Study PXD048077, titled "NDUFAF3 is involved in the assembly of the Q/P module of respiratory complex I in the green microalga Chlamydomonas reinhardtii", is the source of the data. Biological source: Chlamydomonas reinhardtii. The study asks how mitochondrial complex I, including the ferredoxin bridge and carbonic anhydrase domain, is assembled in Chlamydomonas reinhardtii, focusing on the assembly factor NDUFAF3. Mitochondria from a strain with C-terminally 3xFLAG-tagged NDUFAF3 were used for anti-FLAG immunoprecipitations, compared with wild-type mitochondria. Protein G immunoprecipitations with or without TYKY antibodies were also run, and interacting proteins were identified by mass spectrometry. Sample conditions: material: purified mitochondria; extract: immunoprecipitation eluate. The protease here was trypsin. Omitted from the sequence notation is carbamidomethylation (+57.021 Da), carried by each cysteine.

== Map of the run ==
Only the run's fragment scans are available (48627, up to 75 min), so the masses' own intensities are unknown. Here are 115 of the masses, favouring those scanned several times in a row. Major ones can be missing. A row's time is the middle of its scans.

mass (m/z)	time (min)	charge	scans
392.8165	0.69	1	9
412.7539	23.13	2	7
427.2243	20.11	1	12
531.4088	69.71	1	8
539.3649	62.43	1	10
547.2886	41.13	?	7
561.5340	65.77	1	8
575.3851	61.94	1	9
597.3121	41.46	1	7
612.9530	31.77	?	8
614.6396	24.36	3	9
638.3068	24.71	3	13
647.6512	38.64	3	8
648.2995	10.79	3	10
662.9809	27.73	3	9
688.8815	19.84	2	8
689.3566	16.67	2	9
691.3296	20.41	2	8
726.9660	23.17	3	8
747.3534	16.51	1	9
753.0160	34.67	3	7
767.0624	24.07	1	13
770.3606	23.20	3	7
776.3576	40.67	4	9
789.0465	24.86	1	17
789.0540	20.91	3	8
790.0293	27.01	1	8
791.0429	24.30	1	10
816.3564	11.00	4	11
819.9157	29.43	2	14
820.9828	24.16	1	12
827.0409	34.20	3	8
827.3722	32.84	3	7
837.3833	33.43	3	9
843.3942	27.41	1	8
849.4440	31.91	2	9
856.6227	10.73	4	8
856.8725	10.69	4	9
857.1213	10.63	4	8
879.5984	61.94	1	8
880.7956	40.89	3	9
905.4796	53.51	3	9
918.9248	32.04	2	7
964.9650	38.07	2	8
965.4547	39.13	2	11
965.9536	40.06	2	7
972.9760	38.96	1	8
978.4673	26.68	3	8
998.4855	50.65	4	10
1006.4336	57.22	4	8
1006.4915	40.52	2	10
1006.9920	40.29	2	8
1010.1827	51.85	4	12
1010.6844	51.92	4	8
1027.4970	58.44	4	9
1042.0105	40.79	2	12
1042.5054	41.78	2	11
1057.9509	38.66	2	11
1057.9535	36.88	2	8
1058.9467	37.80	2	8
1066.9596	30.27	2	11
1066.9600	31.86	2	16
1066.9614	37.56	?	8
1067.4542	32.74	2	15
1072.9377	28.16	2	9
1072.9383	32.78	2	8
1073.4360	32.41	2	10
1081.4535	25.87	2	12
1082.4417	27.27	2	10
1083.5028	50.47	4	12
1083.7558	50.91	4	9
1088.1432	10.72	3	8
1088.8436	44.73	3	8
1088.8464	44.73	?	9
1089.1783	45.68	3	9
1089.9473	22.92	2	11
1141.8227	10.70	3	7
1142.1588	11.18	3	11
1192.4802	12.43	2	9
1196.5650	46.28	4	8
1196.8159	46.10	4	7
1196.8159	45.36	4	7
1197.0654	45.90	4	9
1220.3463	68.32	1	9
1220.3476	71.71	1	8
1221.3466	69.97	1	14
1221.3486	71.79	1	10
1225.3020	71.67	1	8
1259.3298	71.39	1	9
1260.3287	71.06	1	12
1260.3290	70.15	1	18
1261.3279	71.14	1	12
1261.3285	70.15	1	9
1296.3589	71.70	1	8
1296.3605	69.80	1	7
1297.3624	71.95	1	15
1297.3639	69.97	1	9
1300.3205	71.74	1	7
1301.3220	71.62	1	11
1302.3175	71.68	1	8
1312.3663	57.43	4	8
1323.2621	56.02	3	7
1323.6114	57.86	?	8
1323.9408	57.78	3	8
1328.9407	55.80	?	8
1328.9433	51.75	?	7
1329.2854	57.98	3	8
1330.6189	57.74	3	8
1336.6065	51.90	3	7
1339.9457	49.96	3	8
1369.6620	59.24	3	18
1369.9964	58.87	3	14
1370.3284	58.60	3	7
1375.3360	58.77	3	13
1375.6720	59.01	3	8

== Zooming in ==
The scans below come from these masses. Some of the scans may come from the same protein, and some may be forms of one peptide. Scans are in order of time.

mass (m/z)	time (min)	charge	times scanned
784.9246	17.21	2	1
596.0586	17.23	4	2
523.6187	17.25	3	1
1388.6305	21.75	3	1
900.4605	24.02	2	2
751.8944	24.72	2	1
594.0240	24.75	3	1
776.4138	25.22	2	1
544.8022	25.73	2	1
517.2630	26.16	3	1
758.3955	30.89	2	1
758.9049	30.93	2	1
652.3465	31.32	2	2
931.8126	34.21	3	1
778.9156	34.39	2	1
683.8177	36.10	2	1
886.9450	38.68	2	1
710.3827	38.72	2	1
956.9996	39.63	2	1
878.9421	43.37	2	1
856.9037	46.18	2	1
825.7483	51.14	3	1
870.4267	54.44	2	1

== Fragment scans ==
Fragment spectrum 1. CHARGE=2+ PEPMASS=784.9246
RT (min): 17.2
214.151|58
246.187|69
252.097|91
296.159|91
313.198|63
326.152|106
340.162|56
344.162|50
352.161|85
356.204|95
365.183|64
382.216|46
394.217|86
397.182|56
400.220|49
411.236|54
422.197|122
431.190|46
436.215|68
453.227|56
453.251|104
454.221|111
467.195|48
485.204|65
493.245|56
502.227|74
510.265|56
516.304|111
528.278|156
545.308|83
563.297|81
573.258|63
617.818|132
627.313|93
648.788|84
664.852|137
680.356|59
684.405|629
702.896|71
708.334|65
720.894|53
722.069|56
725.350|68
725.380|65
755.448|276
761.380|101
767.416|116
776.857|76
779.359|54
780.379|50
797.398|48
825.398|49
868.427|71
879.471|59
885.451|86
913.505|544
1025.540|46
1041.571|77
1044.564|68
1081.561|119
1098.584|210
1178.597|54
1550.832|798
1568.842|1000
Suggested sequence: QLASAGQSAAPAAAGAVK, probability 90%
Source protein: Mitochondrial cardiolipin hydrolase (CHLREDRAFT_190403, A8IW99)
Interpreted peaks:
* 214.151 = a2
* 296.159 = b3-NH3
* 382.216 = b4-H2O
* 400.220 = b4
* 453.251 = b5-H2O
* 454.221 = b5-NH3
* 510.265 = b6-H2O
* 516.304 = y6
* 528.278 = b6
* 684.405 = y8
* 720.894 = y17++
* 725.350 = b8-H2O
* 755.448 = y9
* 868.427 = b10-NH3
* 885.451 = b10
* 913.505 = y11
* 1041.571 = y12
* 1081.561 = y13-NH3
* 1098.584 = y13
* 1178.597 = b14-NH3
* 1568.842 = parent

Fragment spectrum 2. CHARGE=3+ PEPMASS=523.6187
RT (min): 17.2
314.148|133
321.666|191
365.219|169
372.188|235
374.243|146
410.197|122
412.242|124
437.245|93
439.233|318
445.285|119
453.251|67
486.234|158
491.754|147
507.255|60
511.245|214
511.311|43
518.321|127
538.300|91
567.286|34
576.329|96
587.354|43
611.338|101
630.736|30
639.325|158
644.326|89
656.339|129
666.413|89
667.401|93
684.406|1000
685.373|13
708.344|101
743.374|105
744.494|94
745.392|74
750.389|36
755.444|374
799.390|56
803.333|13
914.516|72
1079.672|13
Suggested sequence: QLASAGQSAAPAAAGAVK, probability 90%
Source protein: Mitochondrial cardiolipin hydrolase (CHLREDRAFT_190403, A8IW99)
Interpreted peaks:
* 374.243 = y4
* 439.233 = internal PAAAGA
* 445.285 = y5
* 453.251 = b5-H2O
* 587.354 = y7
* 656.339 = b7
* 684.406 = y8
* 743.374 = b8
* 755.444 = y9

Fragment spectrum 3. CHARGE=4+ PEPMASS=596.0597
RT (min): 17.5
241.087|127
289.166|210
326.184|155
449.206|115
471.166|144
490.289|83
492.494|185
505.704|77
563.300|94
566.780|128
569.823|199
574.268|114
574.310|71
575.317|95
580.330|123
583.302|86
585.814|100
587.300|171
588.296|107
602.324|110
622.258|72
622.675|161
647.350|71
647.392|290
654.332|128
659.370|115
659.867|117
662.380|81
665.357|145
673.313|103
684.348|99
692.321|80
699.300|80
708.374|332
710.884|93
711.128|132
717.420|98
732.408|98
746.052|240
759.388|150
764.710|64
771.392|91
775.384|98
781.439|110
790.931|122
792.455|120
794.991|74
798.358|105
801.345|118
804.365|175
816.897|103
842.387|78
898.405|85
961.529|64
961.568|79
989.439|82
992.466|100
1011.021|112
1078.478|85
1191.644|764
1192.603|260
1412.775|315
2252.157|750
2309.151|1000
Suggested sequence: unassigned

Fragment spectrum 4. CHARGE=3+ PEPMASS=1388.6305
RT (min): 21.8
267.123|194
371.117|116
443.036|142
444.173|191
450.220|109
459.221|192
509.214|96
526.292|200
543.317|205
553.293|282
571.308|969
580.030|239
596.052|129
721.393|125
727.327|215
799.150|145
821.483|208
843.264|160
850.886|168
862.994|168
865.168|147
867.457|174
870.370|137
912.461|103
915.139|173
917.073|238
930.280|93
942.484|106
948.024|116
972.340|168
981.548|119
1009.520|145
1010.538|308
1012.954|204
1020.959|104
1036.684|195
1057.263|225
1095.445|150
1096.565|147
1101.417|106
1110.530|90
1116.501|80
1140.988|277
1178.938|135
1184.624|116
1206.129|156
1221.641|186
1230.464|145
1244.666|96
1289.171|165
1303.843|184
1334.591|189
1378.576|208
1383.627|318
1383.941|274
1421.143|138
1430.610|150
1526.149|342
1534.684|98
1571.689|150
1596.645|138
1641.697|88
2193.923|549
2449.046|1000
Suggested sequence: unknown

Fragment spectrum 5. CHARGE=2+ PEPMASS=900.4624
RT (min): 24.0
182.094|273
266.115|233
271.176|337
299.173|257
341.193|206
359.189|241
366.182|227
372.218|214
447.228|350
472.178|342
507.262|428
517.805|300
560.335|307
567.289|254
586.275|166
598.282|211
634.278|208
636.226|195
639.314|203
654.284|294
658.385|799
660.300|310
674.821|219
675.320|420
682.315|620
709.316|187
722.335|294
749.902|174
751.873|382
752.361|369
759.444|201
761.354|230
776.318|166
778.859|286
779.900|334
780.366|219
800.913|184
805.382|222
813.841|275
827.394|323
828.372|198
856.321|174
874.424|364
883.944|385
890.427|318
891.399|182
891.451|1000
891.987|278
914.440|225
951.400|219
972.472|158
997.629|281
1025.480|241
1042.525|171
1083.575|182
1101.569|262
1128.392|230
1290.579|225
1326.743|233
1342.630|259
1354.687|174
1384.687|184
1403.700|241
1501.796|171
Suggested sequence: QAVTANNENVTVLSDPK, probability 90%
Source protein: Mitochondrial cardiolipin hydrolase (CHLREDRAFT_190403, A8IW99)
Interpreted peaks:
* 182.094 = b2-H2O
* 271.176 = a3
* 299.173 = b3
* 359.189 = y3
* 472.178 = internal NNEN
* 567.289 = b6-H2O
* 658.385 = y6
* 682.315 = b7-NH3
* 800.913 = y15++
* 828.372 = b8
* 891.451 = parent-H2O++
* 1083.575 = y10-H2O
* 1101.569 = y10
* 1354.687 = b13

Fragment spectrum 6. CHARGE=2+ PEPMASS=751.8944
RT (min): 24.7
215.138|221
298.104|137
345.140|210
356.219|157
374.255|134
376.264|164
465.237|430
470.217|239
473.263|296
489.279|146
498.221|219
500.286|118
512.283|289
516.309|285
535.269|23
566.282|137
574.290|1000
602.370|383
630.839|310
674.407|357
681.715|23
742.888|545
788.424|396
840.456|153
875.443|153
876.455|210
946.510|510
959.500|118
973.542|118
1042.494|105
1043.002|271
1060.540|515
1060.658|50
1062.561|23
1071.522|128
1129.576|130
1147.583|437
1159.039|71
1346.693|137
Suggested sequence: ELISNASDALDKAR, probability 99%
Source protein: Heat shock protein 90C (HSP90C, Q66T67)
Interpreted peaks:
* 215.138 = a2
* 345.140 = internal ASDA
* 356.219 = b3
* 374.255 = y3
* 465.237 = y9-NH3++
* 489.279 = y4
* 574.290 = y11++
* 602.370 = y5
* 630.839 = y12++
* 742.888 = parent-H2O++
* 788.424 = y7
* 875.443 = y8
* 946.510 = y9
* 1060.540 = y10
* 1129.576 = y11-H2O
* 1147.583 = y11

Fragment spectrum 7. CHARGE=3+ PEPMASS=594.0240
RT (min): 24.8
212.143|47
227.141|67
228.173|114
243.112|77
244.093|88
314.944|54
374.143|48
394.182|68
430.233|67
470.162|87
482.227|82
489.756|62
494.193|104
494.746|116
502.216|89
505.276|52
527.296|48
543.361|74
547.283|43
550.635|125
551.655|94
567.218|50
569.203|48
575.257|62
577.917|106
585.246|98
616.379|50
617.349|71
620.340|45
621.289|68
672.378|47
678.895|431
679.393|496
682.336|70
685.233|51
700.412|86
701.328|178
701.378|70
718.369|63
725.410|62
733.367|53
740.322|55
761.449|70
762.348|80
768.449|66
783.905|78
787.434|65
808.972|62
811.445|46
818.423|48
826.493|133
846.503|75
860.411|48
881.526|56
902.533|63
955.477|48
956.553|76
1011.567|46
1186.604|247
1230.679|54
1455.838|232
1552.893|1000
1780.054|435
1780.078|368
Suggested sequence: KVPVPSTTAKDIPVTVK, probability 90%
Source protein: NADH:ubiquinone oxidoreductase 13 kD-like subunit (CHLRE_03g178250v5, Q6UP30)
Interpreted peaks:
* 228.173 = b2
* 543.361 = y5
* 678.895 = y13++
* 679.393 = y13++ isotope
* 768.449 = y15-NH3++
* 808.972 = b16-NH3++
* 826.493 = y16++
* 881.526 = b9
* 1455.838 = y14
* 1552.893 = y15
* 1780.078 = parent

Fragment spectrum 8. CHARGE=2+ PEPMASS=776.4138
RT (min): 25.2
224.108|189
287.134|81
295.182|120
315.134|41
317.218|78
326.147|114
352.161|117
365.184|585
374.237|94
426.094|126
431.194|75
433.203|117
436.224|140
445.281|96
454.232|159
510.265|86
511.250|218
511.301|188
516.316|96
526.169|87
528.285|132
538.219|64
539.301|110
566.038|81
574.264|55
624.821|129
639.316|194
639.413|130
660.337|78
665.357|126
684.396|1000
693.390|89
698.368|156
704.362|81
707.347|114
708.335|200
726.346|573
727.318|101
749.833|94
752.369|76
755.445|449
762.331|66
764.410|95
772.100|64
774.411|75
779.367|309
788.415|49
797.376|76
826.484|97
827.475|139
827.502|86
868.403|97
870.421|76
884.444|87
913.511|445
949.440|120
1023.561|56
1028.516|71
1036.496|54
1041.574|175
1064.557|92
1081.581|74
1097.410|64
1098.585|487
Compared with scan 2, the neutral mass is about 17.02 Da lighter. The peaks in common include that scan's y4, y5, y8 and y9. Shifted by that mass: that scan's b7 to 639.316, b8 to 726.346.
Suggested sequence: [-17.0265]-QLASAGQSAAPAAAGAVK, probability 99%
Source protein: Mitochondrial cardiolipin hydrolase (CHLREDRAFT_190403, A8IW99)
Interpreted peaks:
* 287.134 = internal QSA
* 317.218 = y3
* 365.184 = b4-H2O
* 374.237 = y4
* 436.224 = b5-H2O
* 445.281 = y5
* 454.232 = b5
* 511.250 = b6
* 516.316 = y6
* 639.316 = b7
* 684.396 = y8
* 708.335 = b8-H2O
* 726.346 = b8
* 755.445 = y9
* 779.367 = b9-H2O
* 797.376 = b9
* 826.484 = y10
* 868.403 = b10
* 913.511 = y11
* 1023.561 = y12-H2O
* 1036.496 = b12
* 1041.574 = y12
* 1081.581 = y13-NH3
* 1098.585 = y13

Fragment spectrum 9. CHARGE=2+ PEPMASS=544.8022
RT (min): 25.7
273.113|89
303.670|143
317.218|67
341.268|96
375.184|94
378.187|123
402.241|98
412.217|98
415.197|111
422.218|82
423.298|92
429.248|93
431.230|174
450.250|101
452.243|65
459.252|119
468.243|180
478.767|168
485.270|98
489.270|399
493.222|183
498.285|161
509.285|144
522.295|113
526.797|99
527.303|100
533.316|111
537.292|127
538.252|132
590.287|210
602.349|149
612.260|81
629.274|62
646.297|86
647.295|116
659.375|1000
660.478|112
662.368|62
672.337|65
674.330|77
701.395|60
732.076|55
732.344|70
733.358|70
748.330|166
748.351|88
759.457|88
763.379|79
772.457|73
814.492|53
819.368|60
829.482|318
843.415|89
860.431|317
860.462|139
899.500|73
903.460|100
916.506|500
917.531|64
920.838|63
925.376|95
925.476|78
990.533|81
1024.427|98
Suggested sequence: ATSGLGLGDGIK, probability 99%
Source protein: NADH:ubiquinone oxidoreductase 13 kD-like subunit (CHLRE_03g178250v5, Q6UP30)
Interpreted peaks:
* 317.218 = y3
* 412.217 = b5-H2O
* 450.250 = y10-NH3++
* 489.270 = y5
* 509.285 = y11++
* 602.349 = y6
* 659.375 = y7
* 772.457 = y8
* 829.482 = y9
* 899.500 = y10-NH3
* 916.506 = y10

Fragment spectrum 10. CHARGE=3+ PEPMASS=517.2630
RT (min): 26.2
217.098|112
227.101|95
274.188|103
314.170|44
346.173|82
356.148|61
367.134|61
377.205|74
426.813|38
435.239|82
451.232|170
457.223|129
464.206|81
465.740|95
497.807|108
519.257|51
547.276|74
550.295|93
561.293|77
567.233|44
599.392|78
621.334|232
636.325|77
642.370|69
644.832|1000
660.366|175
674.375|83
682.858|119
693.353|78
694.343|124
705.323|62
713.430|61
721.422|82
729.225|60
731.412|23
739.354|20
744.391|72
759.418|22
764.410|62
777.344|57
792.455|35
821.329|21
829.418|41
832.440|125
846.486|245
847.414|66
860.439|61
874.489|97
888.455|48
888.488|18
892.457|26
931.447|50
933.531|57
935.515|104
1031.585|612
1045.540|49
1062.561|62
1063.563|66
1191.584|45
Suggested sequence: FNPEESPKAVFER, probability 99%
Source protein: Uncharacterized protein (CHLRE_12g511050v5, A8IKR9)
Interpreted peaks:
* 356.148 = internal PEE
* 451.232 = y3
* 550.295 = y4
* 621.334 = y5
* 636.325 = y11-NH3++
* 644.832 = y11++
* 731.412 = y6-H2O
* 846.486 = y7
* 933.531 = y8
* 1045.540 = y9-NH3
* 1062.561 = y9
* 1063.563 = y9 isotope
* 1191.584 = y10

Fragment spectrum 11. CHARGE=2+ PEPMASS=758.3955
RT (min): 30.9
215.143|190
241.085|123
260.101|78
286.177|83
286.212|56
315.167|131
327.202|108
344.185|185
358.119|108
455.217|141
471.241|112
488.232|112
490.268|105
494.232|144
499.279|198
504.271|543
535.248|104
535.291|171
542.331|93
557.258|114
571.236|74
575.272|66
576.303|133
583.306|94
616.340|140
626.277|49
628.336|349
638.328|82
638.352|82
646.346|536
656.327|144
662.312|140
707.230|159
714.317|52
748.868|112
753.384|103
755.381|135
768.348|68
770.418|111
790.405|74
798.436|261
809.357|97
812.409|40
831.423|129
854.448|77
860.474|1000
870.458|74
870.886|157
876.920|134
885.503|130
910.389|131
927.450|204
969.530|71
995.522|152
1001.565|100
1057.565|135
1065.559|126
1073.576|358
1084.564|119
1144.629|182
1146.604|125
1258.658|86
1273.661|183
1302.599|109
Suggested sequence: LEEANVTLAAVEEK, probability 99%
Source protein: Dynein alpha chain, flagellar outer arm (ODA11, Q39610)
Interpreted peaks:
* 215.143 = a2
* 286.177 = internal TLA
* 315.167 = internal NVT
* 344.185 = a3
* 504.271 = y4
* 557.258 = b5
* 628.336 = y6-H2O
* 646.346 = y6
* 656.327 = b6
* 860.474 = y8
* 870.458 = b8
* 995.522 = b10-NH3
* 1073.576 = y10
* 1144.629 = y11
* 1273.661 = y12

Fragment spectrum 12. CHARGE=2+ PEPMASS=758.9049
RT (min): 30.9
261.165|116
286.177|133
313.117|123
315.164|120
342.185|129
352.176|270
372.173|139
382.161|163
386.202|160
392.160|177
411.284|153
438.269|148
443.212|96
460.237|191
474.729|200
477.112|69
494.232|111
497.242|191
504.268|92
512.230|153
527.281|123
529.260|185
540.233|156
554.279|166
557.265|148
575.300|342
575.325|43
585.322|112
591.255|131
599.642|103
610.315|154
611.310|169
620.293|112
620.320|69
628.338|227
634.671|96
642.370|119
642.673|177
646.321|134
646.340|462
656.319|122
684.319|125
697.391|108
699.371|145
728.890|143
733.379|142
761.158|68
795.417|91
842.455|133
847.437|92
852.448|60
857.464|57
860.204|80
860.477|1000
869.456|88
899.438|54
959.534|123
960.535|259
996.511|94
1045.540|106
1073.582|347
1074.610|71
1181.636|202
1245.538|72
Suggested sequence: LEEANVTLAAVEEK selected as M+1, probability 99%
Source protein: Dynein alpha chain, flagellar outer arm (ODA11, Q39610)
Interpreted peaks:
* 286.177 = internal TLA
* 315.164 = internal NVT
* 372.173 = b3
* 386.202 = internal ANVT
* 443.212 = b4
* 504.268 = y4
* 529.260 = a5
* 540.233 = b5-NH3
* 557.265 = b5
* 575.300 = y5
* 628.338 = y6-H2O
* 646.340 = y6
* 656.319 = b6
* 842.455 = y8-H2O
* 852.448 = b8-H2O
* 860.477 = y8
* 959.534 = y9
* 960.535 = y9 isotope
* 1073.582 = y10

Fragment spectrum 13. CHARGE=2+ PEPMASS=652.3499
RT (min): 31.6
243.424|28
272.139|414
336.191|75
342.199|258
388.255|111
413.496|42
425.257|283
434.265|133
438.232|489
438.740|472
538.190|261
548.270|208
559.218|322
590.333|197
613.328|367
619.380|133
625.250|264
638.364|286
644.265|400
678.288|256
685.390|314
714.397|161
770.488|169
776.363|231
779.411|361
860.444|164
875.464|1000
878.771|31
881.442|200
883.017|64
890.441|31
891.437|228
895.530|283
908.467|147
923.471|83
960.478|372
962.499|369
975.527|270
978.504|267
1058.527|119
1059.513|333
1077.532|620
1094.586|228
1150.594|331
Suggested sequence: LLDSPCALVTSK, probability 80%
Source protein: Heat shock protein 90C (HSP90C, Q66T67), if the peptide is right
Interpreted peaks:
* 342.199 = b3
* 434.265 = y4
* 438.232 = y8++
* 875.464 = y8
* 962.499 = y9
* 1059.513 = y10-H2O
* 1077.532 = y10

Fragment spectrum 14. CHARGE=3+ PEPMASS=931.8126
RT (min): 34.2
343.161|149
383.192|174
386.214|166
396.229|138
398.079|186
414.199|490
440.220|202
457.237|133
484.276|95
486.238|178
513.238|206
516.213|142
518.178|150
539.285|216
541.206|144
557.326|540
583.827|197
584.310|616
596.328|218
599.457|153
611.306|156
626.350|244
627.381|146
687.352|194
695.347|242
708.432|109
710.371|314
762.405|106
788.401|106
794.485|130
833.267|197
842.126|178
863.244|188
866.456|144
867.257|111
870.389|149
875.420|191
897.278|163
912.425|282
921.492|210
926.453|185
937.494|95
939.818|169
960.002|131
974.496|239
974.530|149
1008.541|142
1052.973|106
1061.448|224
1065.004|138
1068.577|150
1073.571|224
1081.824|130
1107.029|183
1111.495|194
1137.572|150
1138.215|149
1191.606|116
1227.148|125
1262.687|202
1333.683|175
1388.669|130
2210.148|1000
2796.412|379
Suggested sequence: AAEAAAVPKVEATPVDAEVVSDDPWKK, probability 90%
Source protein: Heat shock protein 90C (HSP90C, Q66T67)
Interpreted peaks:
* 343.161 = b4
* 383.192 = internal PVDA
* 396.229 = b9-H2O++
* 414.199 = b5
* 584.310 = b7
* 596.328 = b13-H2O++
* 611.306 = internal PVDAEV
* 626.350 = internal PKVEAT
* 788.401 = y6
* 875.420 = y7
* 960.002 = b20++
* 974.496 = y8
* 1073.571 = y9
* 1388.669 = y12
* 2210.148 = y20

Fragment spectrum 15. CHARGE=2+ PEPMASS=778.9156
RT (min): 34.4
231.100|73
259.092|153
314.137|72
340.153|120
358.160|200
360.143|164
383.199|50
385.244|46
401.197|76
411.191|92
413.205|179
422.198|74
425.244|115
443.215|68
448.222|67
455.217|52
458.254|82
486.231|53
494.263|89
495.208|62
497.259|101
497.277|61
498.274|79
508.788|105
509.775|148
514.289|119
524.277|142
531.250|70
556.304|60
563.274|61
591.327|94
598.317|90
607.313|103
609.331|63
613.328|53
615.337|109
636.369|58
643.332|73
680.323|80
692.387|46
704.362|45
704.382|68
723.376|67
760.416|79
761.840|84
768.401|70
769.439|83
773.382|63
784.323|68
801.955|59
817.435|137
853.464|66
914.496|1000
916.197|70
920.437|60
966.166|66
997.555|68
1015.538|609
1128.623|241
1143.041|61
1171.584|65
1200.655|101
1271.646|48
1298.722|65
Suggested sequence: EEVALTPLSDVNAAK, probability 99%
Source protein: Mitochondrial cardiolipin hydrolase (CHLREDRAFT_190403, A8IW99)
Interpreted peaks:
* 231.100 = a2
* 259.092 = b2
* 340.153 = b3-H2O
* 358.160 = b3
* 385.244 = internal VALT
* 411.191 = b4-H2O
* 413.205 = internal PLSD
* 524.277 = b5-H2O
* 556.304 = y11-NH3++
* 591.327 = y12-H2O++
* 615.337 = a6
* 643.332 = b6
* 704.362 = y7
* 817.435 = y8
* 853.464 = b8
* 914.496 = y9
* 1015.538 = y10
* 1128.623 = y11
* 1298.722 = y13

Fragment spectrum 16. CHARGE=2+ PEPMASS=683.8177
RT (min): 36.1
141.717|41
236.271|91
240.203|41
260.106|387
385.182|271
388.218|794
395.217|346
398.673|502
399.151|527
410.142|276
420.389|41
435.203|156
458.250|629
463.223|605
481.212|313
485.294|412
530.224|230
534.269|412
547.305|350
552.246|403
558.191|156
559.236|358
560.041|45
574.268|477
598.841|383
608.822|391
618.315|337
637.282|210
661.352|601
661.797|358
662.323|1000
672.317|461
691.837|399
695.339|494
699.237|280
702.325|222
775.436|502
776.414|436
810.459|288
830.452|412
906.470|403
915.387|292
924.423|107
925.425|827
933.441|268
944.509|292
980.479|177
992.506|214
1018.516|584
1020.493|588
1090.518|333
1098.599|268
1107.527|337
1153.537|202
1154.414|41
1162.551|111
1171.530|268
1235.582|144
Suggested sequence: MGASNMLQVMER, probability 99%
Source protein: Dynein alpha chain, flagellar outer arm (ODA11, Q39610)
Interpreted peaks:
* 260.106 = b3
* 435.203 = y3
* 534.269 = y4
* 662.323 = y5
* 1020.493 = y8
* 1107.527 = y9
* 1235.582 = y11

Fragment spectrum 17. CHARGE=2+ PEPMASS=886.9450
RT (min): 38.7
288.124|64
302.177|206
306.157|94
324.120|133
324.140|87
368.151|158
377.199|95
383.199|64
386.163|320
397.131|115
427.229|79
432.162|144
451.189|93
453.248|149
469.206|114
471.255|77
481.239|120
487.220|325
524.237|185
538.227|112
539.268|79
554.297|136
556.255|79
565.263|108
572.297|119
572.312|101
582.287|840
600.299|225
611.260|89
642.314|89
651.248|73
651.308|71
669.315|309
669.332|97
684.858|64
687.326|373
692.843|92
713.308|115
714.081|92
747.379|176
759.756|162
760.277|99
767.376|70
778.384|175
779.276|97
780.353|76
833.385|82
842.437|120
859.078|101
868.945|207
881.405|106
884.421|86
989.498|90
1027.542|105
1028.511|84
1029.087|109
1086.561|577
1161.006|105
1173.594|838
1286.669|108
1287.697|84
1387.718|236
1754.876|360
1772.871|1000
Suggested sequence: EAGQTISPELEQLAMR, probability 99%
Source protein: RNA helicase (CHLRE_01g021600v5, A0A2K3E652)
Interpreted peaks:
* 306.157 = y2
* 368.151 = b4-H2O
* 377.199 = y3
* 386.163 = b4
* 469.206 = b5-H2O
* 487.220 = b5
* 572.297 = a6
* 582.287 = b6-H2O
* 600.299 = b6
* 669.315 = b7-H2O
* 687.326 = b7
* 747.379 = y6
* 778.384 = y14-NH3++
* 989.498 = y8
* 1086.561 = y9
* 1173.594 = y10
* 1286.669 = y11
* 1387.718 = y12
* 1772.871 = parent

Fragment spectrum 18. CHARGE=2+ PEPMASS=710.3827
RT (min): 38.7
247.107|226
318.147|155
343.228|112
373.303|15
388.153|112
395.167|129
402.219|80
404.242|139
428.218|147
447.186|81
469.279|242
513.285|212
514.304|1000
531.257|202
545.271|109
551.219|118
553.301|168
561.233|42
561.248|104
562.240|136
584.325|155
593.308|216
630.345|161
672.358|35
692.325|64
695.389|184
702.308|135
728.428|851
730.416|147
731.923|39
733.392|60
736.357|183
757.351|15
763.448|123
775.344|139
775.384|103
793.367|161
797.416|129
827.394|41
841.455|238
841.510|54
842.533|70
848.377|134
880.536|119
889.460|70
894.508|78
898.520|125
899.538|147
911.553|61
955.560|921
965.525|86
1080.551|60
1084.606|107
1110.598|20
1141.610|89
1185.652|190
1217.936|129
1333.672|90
Suggested sequence: AYTEGGLTIPELR, probability 99%
Source protein: Large ribosomal subunit protein mL54 (CHLRE_12g546000v5, A8IY84)
Interpreted peaks:
* 318.147 = b3-H2O
* 447.186 = b4-H2O
* 469.279 = y9-H2O++
* 514.304 = y4
* 561.233 = b6-H2O
* 584.325 = y11-H2O++
* 692.325 = b7
* 728.428 = y6
* 793.367 = b8
* 841.510 = y7
* 880.536 = y8-H2O
* 898.520 = y8
* 955.560 = y9
* 1084.606 = y10
* 1185.652 = y11

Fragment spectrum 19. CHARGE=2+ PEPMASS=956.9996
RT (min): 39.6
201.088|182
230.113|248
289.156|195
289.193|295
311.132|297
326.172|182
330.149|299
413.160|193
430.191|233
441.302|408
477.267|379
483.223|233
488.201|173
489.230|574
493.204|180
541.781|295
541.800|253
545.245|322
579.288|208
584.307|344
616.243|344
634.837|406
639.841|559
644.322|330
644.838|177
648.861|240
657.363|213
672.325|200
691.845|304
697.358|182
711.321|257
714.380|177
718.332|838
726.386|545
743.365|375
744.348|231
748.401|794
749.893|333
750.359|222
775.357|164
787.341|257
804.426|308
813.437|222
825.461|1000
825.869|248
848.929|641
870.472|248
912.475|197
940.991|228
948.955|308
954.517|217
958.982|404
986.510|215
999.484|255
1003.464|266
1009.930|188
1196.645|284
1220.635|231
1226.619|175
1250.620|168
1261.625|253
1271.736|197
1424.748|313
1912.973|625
Suggested sequence: RQAIDAAVQELTQAEAQA, probability 99%
Source protein: Large ribosomal subunit protein uL4m (CHLRE_12g520400v5, A0A2K3D422)
Interpreted peaks:
* 201.088 = y2-NH3
* 289.156 = y3
* 430.191 = internal TQAE
* 477.267 = b9++
* 489.230 = y5
* 541.781 = b10++
* 584.307 = b5
* 639.841 = b12-H2O++
* 648.861 = b12++
* 718.332 = y7
* 726.386 = b7
* 748.401 = b14++
* 825.461 = b8
* 912.475 = b17++
* 1424.748 = b13
* 1912.973 = parent

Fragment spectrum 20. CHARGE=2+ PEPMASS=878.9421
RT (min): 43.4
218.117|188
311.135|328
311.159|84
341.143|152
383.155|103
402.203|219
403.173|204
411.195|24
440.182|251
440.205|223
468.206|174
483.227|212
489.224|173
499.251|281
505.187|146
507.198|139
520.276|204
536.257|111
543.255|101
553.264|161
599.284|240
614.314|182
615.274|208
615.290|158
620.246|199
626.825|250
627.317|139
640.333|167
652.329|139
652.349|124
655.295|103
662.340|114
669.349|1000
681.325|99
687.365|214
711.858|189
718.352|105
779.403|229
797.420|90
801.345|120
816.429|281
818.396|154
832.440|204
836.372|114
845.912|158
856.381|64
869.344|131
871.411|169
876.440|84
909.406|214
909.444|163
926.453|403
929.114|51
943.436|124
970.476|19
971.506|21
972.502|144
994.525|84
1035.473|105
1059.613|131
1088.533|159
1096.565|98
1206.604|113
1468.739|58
Suggested sequence: QAIDAAVQELTQAEAQA, probability 90%
Source protein: Large ribosomal subunit protein uL4m (CHLRE_12g520400v5, A0A2K3D422)
Interpreted peaks:
* 218.117 = y2
* 411.195 = b4-NH3
* 489.224 = y5
* 499.251 = b5
* 553.264 = b6-NH3
* 599.284 = y6-H2O
* 652.329 = b7-NH3
* 669.349 = b7
* 779.403 = b8-H2O
* 797.420 = b8
* 909.444 = b9-NH3
* 926.453 = b9
* 943.436 = y9-NH3
* 1088.533 = y10
* 1468.739 = b14

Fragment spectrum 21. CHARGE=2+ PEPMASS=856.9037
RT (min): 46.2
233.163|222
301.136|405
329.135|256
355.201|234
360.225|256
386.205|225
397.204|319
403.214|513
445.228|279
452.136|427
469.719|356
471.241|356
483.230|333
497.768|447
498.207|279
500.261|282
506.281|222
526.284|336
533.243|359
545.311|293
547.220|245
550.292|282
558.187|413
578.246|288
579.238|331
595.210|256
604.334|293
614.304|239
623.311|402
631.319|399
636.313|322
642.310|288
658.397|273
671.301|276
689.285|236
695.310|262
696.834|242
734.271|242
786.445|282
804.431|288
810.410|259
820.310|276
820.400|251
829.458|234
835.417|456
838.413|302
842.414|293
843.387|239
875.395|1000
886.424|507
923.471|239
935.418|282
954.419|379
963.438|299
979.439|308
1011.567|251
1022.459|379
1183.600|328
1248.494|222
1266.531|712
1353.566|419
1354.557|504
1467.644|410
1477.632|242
Suggested sequence: VFISDEFDEDLMPR, probability 90%
Source protein: Heat shock protein 90C (HSP90C, Q66T67)
Interpreted peaks:
* 360.225 = b3
* 403.214 = y3
* 614.304 = y5-NH3
* 631.319 = y5
* 810.410 = a7
* 820.400 = b7-H2O
* 838.413 = b7
* 875.395 = y7
* 935.418 = b8-H2O
* 1022.459 = y8
* 1266.531 = y10
* 1353.566 = y11

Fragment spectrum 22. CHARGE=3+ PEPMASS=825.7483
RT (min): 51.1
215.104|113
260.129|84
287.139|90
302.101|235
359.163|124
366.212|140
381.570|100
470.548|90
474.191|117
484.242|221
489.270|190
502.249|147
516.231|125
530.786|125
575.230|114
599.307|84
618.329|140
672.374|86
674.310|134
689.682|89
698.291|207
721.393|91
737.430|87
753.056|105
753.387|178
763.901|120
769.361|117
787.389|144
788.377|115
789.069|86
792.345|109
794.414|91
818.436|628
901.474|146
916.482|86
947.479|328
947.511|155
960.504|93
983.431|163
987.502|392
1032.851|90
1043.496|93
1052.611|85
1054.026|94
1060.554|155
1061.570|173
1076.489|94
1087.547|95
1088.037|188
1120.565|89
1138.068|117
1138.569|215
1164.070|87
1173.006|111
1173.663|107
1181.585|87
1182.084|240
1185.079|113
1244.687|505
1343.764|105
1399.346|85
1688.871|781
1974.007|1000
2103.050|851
Suggested sequence: LSTAEGDITEDVALIESLEDAKR, probability 99%
Source protein: Dynein alpha chain, flagellar outer arm (ODA11, Q39610)
Interpreted peaks:
* 215.104 = internal DV
* 302.101 = internal EGD
* 366.212 = y6++
* 484.242 = b5-H2O
* 489.270 = y4
* 502.249 = b5
* 530.786 = y9++
* 618.329 = y5
* 672.374 = y12++
* 674.310 = b7
* 721.393 = y13-NH3++
* 769.361 = b8-H2O
* 787.389 = b8
* 794.414 = y14++
* 818.436 = y7
* 901.474 = y16++
* 947.479 = y8
* 987.502 = y18++
* 1043.496 = y19-NH3++
* 1060.554 = y9
* 1087.547 = y20++
* 1138.068 = y21++
* 1138.569 = y21++ isotope
* 1173.663 = y10
* 1181.585 = y22++
* 1182.084 = y22++ isotope
* 1244.687 = y11
* 1343.764 = y12
* 1688.871 = y15
* 1974.007 = y18
* 2103.050 = y19

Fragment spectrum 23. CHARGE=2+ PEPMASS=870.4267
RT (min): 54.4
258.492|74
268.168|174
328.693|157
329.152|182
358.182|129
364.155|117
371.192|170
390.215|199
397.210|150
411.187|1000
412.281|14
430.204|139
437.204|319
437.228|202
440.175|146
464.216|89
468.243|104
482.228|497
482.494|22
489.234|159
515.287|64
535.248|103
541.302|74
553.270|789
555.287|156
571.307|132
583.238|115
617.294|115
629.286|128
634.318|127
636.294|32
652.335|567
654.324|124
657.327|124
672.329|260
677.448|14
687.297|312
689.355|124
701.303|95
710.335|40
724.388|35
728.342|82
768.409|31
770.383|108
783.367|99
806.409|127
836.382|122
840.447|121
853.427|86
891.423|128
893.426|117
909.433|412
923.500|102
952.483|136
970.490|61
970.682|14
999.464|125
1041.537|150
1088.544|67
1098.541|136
Compared with scan 20, this peptide measures about 17.03 Da lighter. The peaks in common include that scan's y5. Shifted by that mass: scan 20's b5 to 482.228, b9 to 909.433.
Suggested sequence: [-17.0265]-QAIDAAVQELTQAEAQA, probability 90%
Source protein: Large ribosomal subunit protein uL4m (CHLRE_12g520400v5, A0A2K3D422)
Interpreted peaks:
* 268.168 = a3
* 411.187 = b4
* 464.216 = b5-H2O
* 482.228 = b5
* 489.234 = y5
* 553.270 = b6
* 617.294 = y6
* 634.318 = b7-H2O
* 652.335 = b7
* 891.423 = b9-H2O
* 909.433 = b9

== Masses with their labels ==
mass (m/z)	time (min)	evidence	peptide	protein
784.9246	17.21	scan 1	QLASAGQSAAPAAAGAVK	CHLREDRAFT_190403
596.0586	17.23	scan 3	unlabelled	-
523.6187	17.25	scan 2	QLASAGQSAAPAAAGAVK	CHLREDRAFT_190403
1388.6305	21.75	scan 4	unlabelled	-
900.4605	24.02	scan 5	QAVTANNENVTVLSDPK	CHLREDRAFT_190403
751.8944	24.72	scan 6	ELISNASDALDKAR	HSP90C
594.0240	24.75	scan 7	KVPVPSTTAKDIPVTVK	NADH:ubiquinone oxidoreductase 13 kD-like subunit (Q6UP30)
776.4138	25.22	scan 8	[-17.0265]-QLASAGQSAAPAAAGAVK	CHLREDRAFT_190403
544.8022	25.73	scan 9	ATSGLGLGDGIK	NADH:ubiquinone oxidoreductase 13 kD-like subunit (Q6UP30)
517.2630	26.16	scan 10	FNPEESPKAVFER	Uncharacterized protein (A8IKR9)
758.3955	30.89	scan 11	LEEANVTLAAVEEK	ODA11
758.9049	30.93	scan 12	LEEANVTLAAVEEK selected as M+1	ODA11
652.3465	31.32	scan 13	LLDSPCALVTSK (uncertain)	HSP90C, if the peptide is right
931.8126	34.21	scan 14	AAEAAAVPKVEATPVDAEVVSDDPWKK	HSP90C
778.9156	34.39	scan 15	EEVALTPLSDVNAAK	CHLREDRAFT_190403
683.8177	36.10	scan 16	MGASNMLQVMER	ODA11
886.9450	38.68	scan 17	EAGQTISPELEQLAMR	RNA helicase (A0A2K3E652)
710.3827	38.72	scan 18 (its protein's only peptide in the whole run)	AYTEGGLTIPELR	Large ribosomal subunit protein mL54 (A8IY84) (rests on one peptide)
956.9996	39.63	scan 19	RQAIDAAVQELTQAEAQA	Large ribosomal subunit protein uL4m (A0A2K3D422)
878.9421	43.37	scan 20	QAIDAAVQELTQAEAQA	Large ribosomal subunit protein uL4m (A0A2K3D422)
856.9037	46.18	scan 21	VFISDEFDEDLMPR	HSP90C
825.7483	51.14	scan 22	LSTAEGDITEDVALIESLEDAKR	ODA11
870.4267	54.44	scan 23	[-17.0265]-QAIDAAVQELTQAEAQA	Large ribosomal subunit protein uL4m (A0A2K3D422)

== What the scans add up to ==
- Scans 1, 2, 5, 8 and 15: 3 peptides of Mitochondrial cardiolipin hydrolase (CHLREDRAFT_190403, A8IW99). These scans cover residues 8-22, 37-54 and 190-206 of its 223 residues.
- Scans 6, 14 and 21: 3 peptides of Heat shock protein 90C (HSP90C, Q66T67). These scans cover residues 110-123, 418-431 and 782-808 of its 810 residues. Scan 13 may belong here too.
- Scans 7 and 9: 2 peptides of NADH:ubiquinone oxidoreductase 13 kD-like subunit (CHLRE_03g178250v5, Q6UP30). These scans cover residues 37-53 and 63-74 of its 154 residues.
- Scans 11, 12, 16 and 22: 3 peptides of Dynein alpha chain, flagellar outer arm (ODA11, Q39610). These scans cover residues 3189-3202, 3381-3392 and 3521-3543 of its 4499 residues.
- Scans 19, 20 and 23: 2 peptides of Large ribosomal subunit protein uL4m (CHLRE_12g520400v5, A0A2K3D422). These scans cover residues 410-427 of its 427 residues.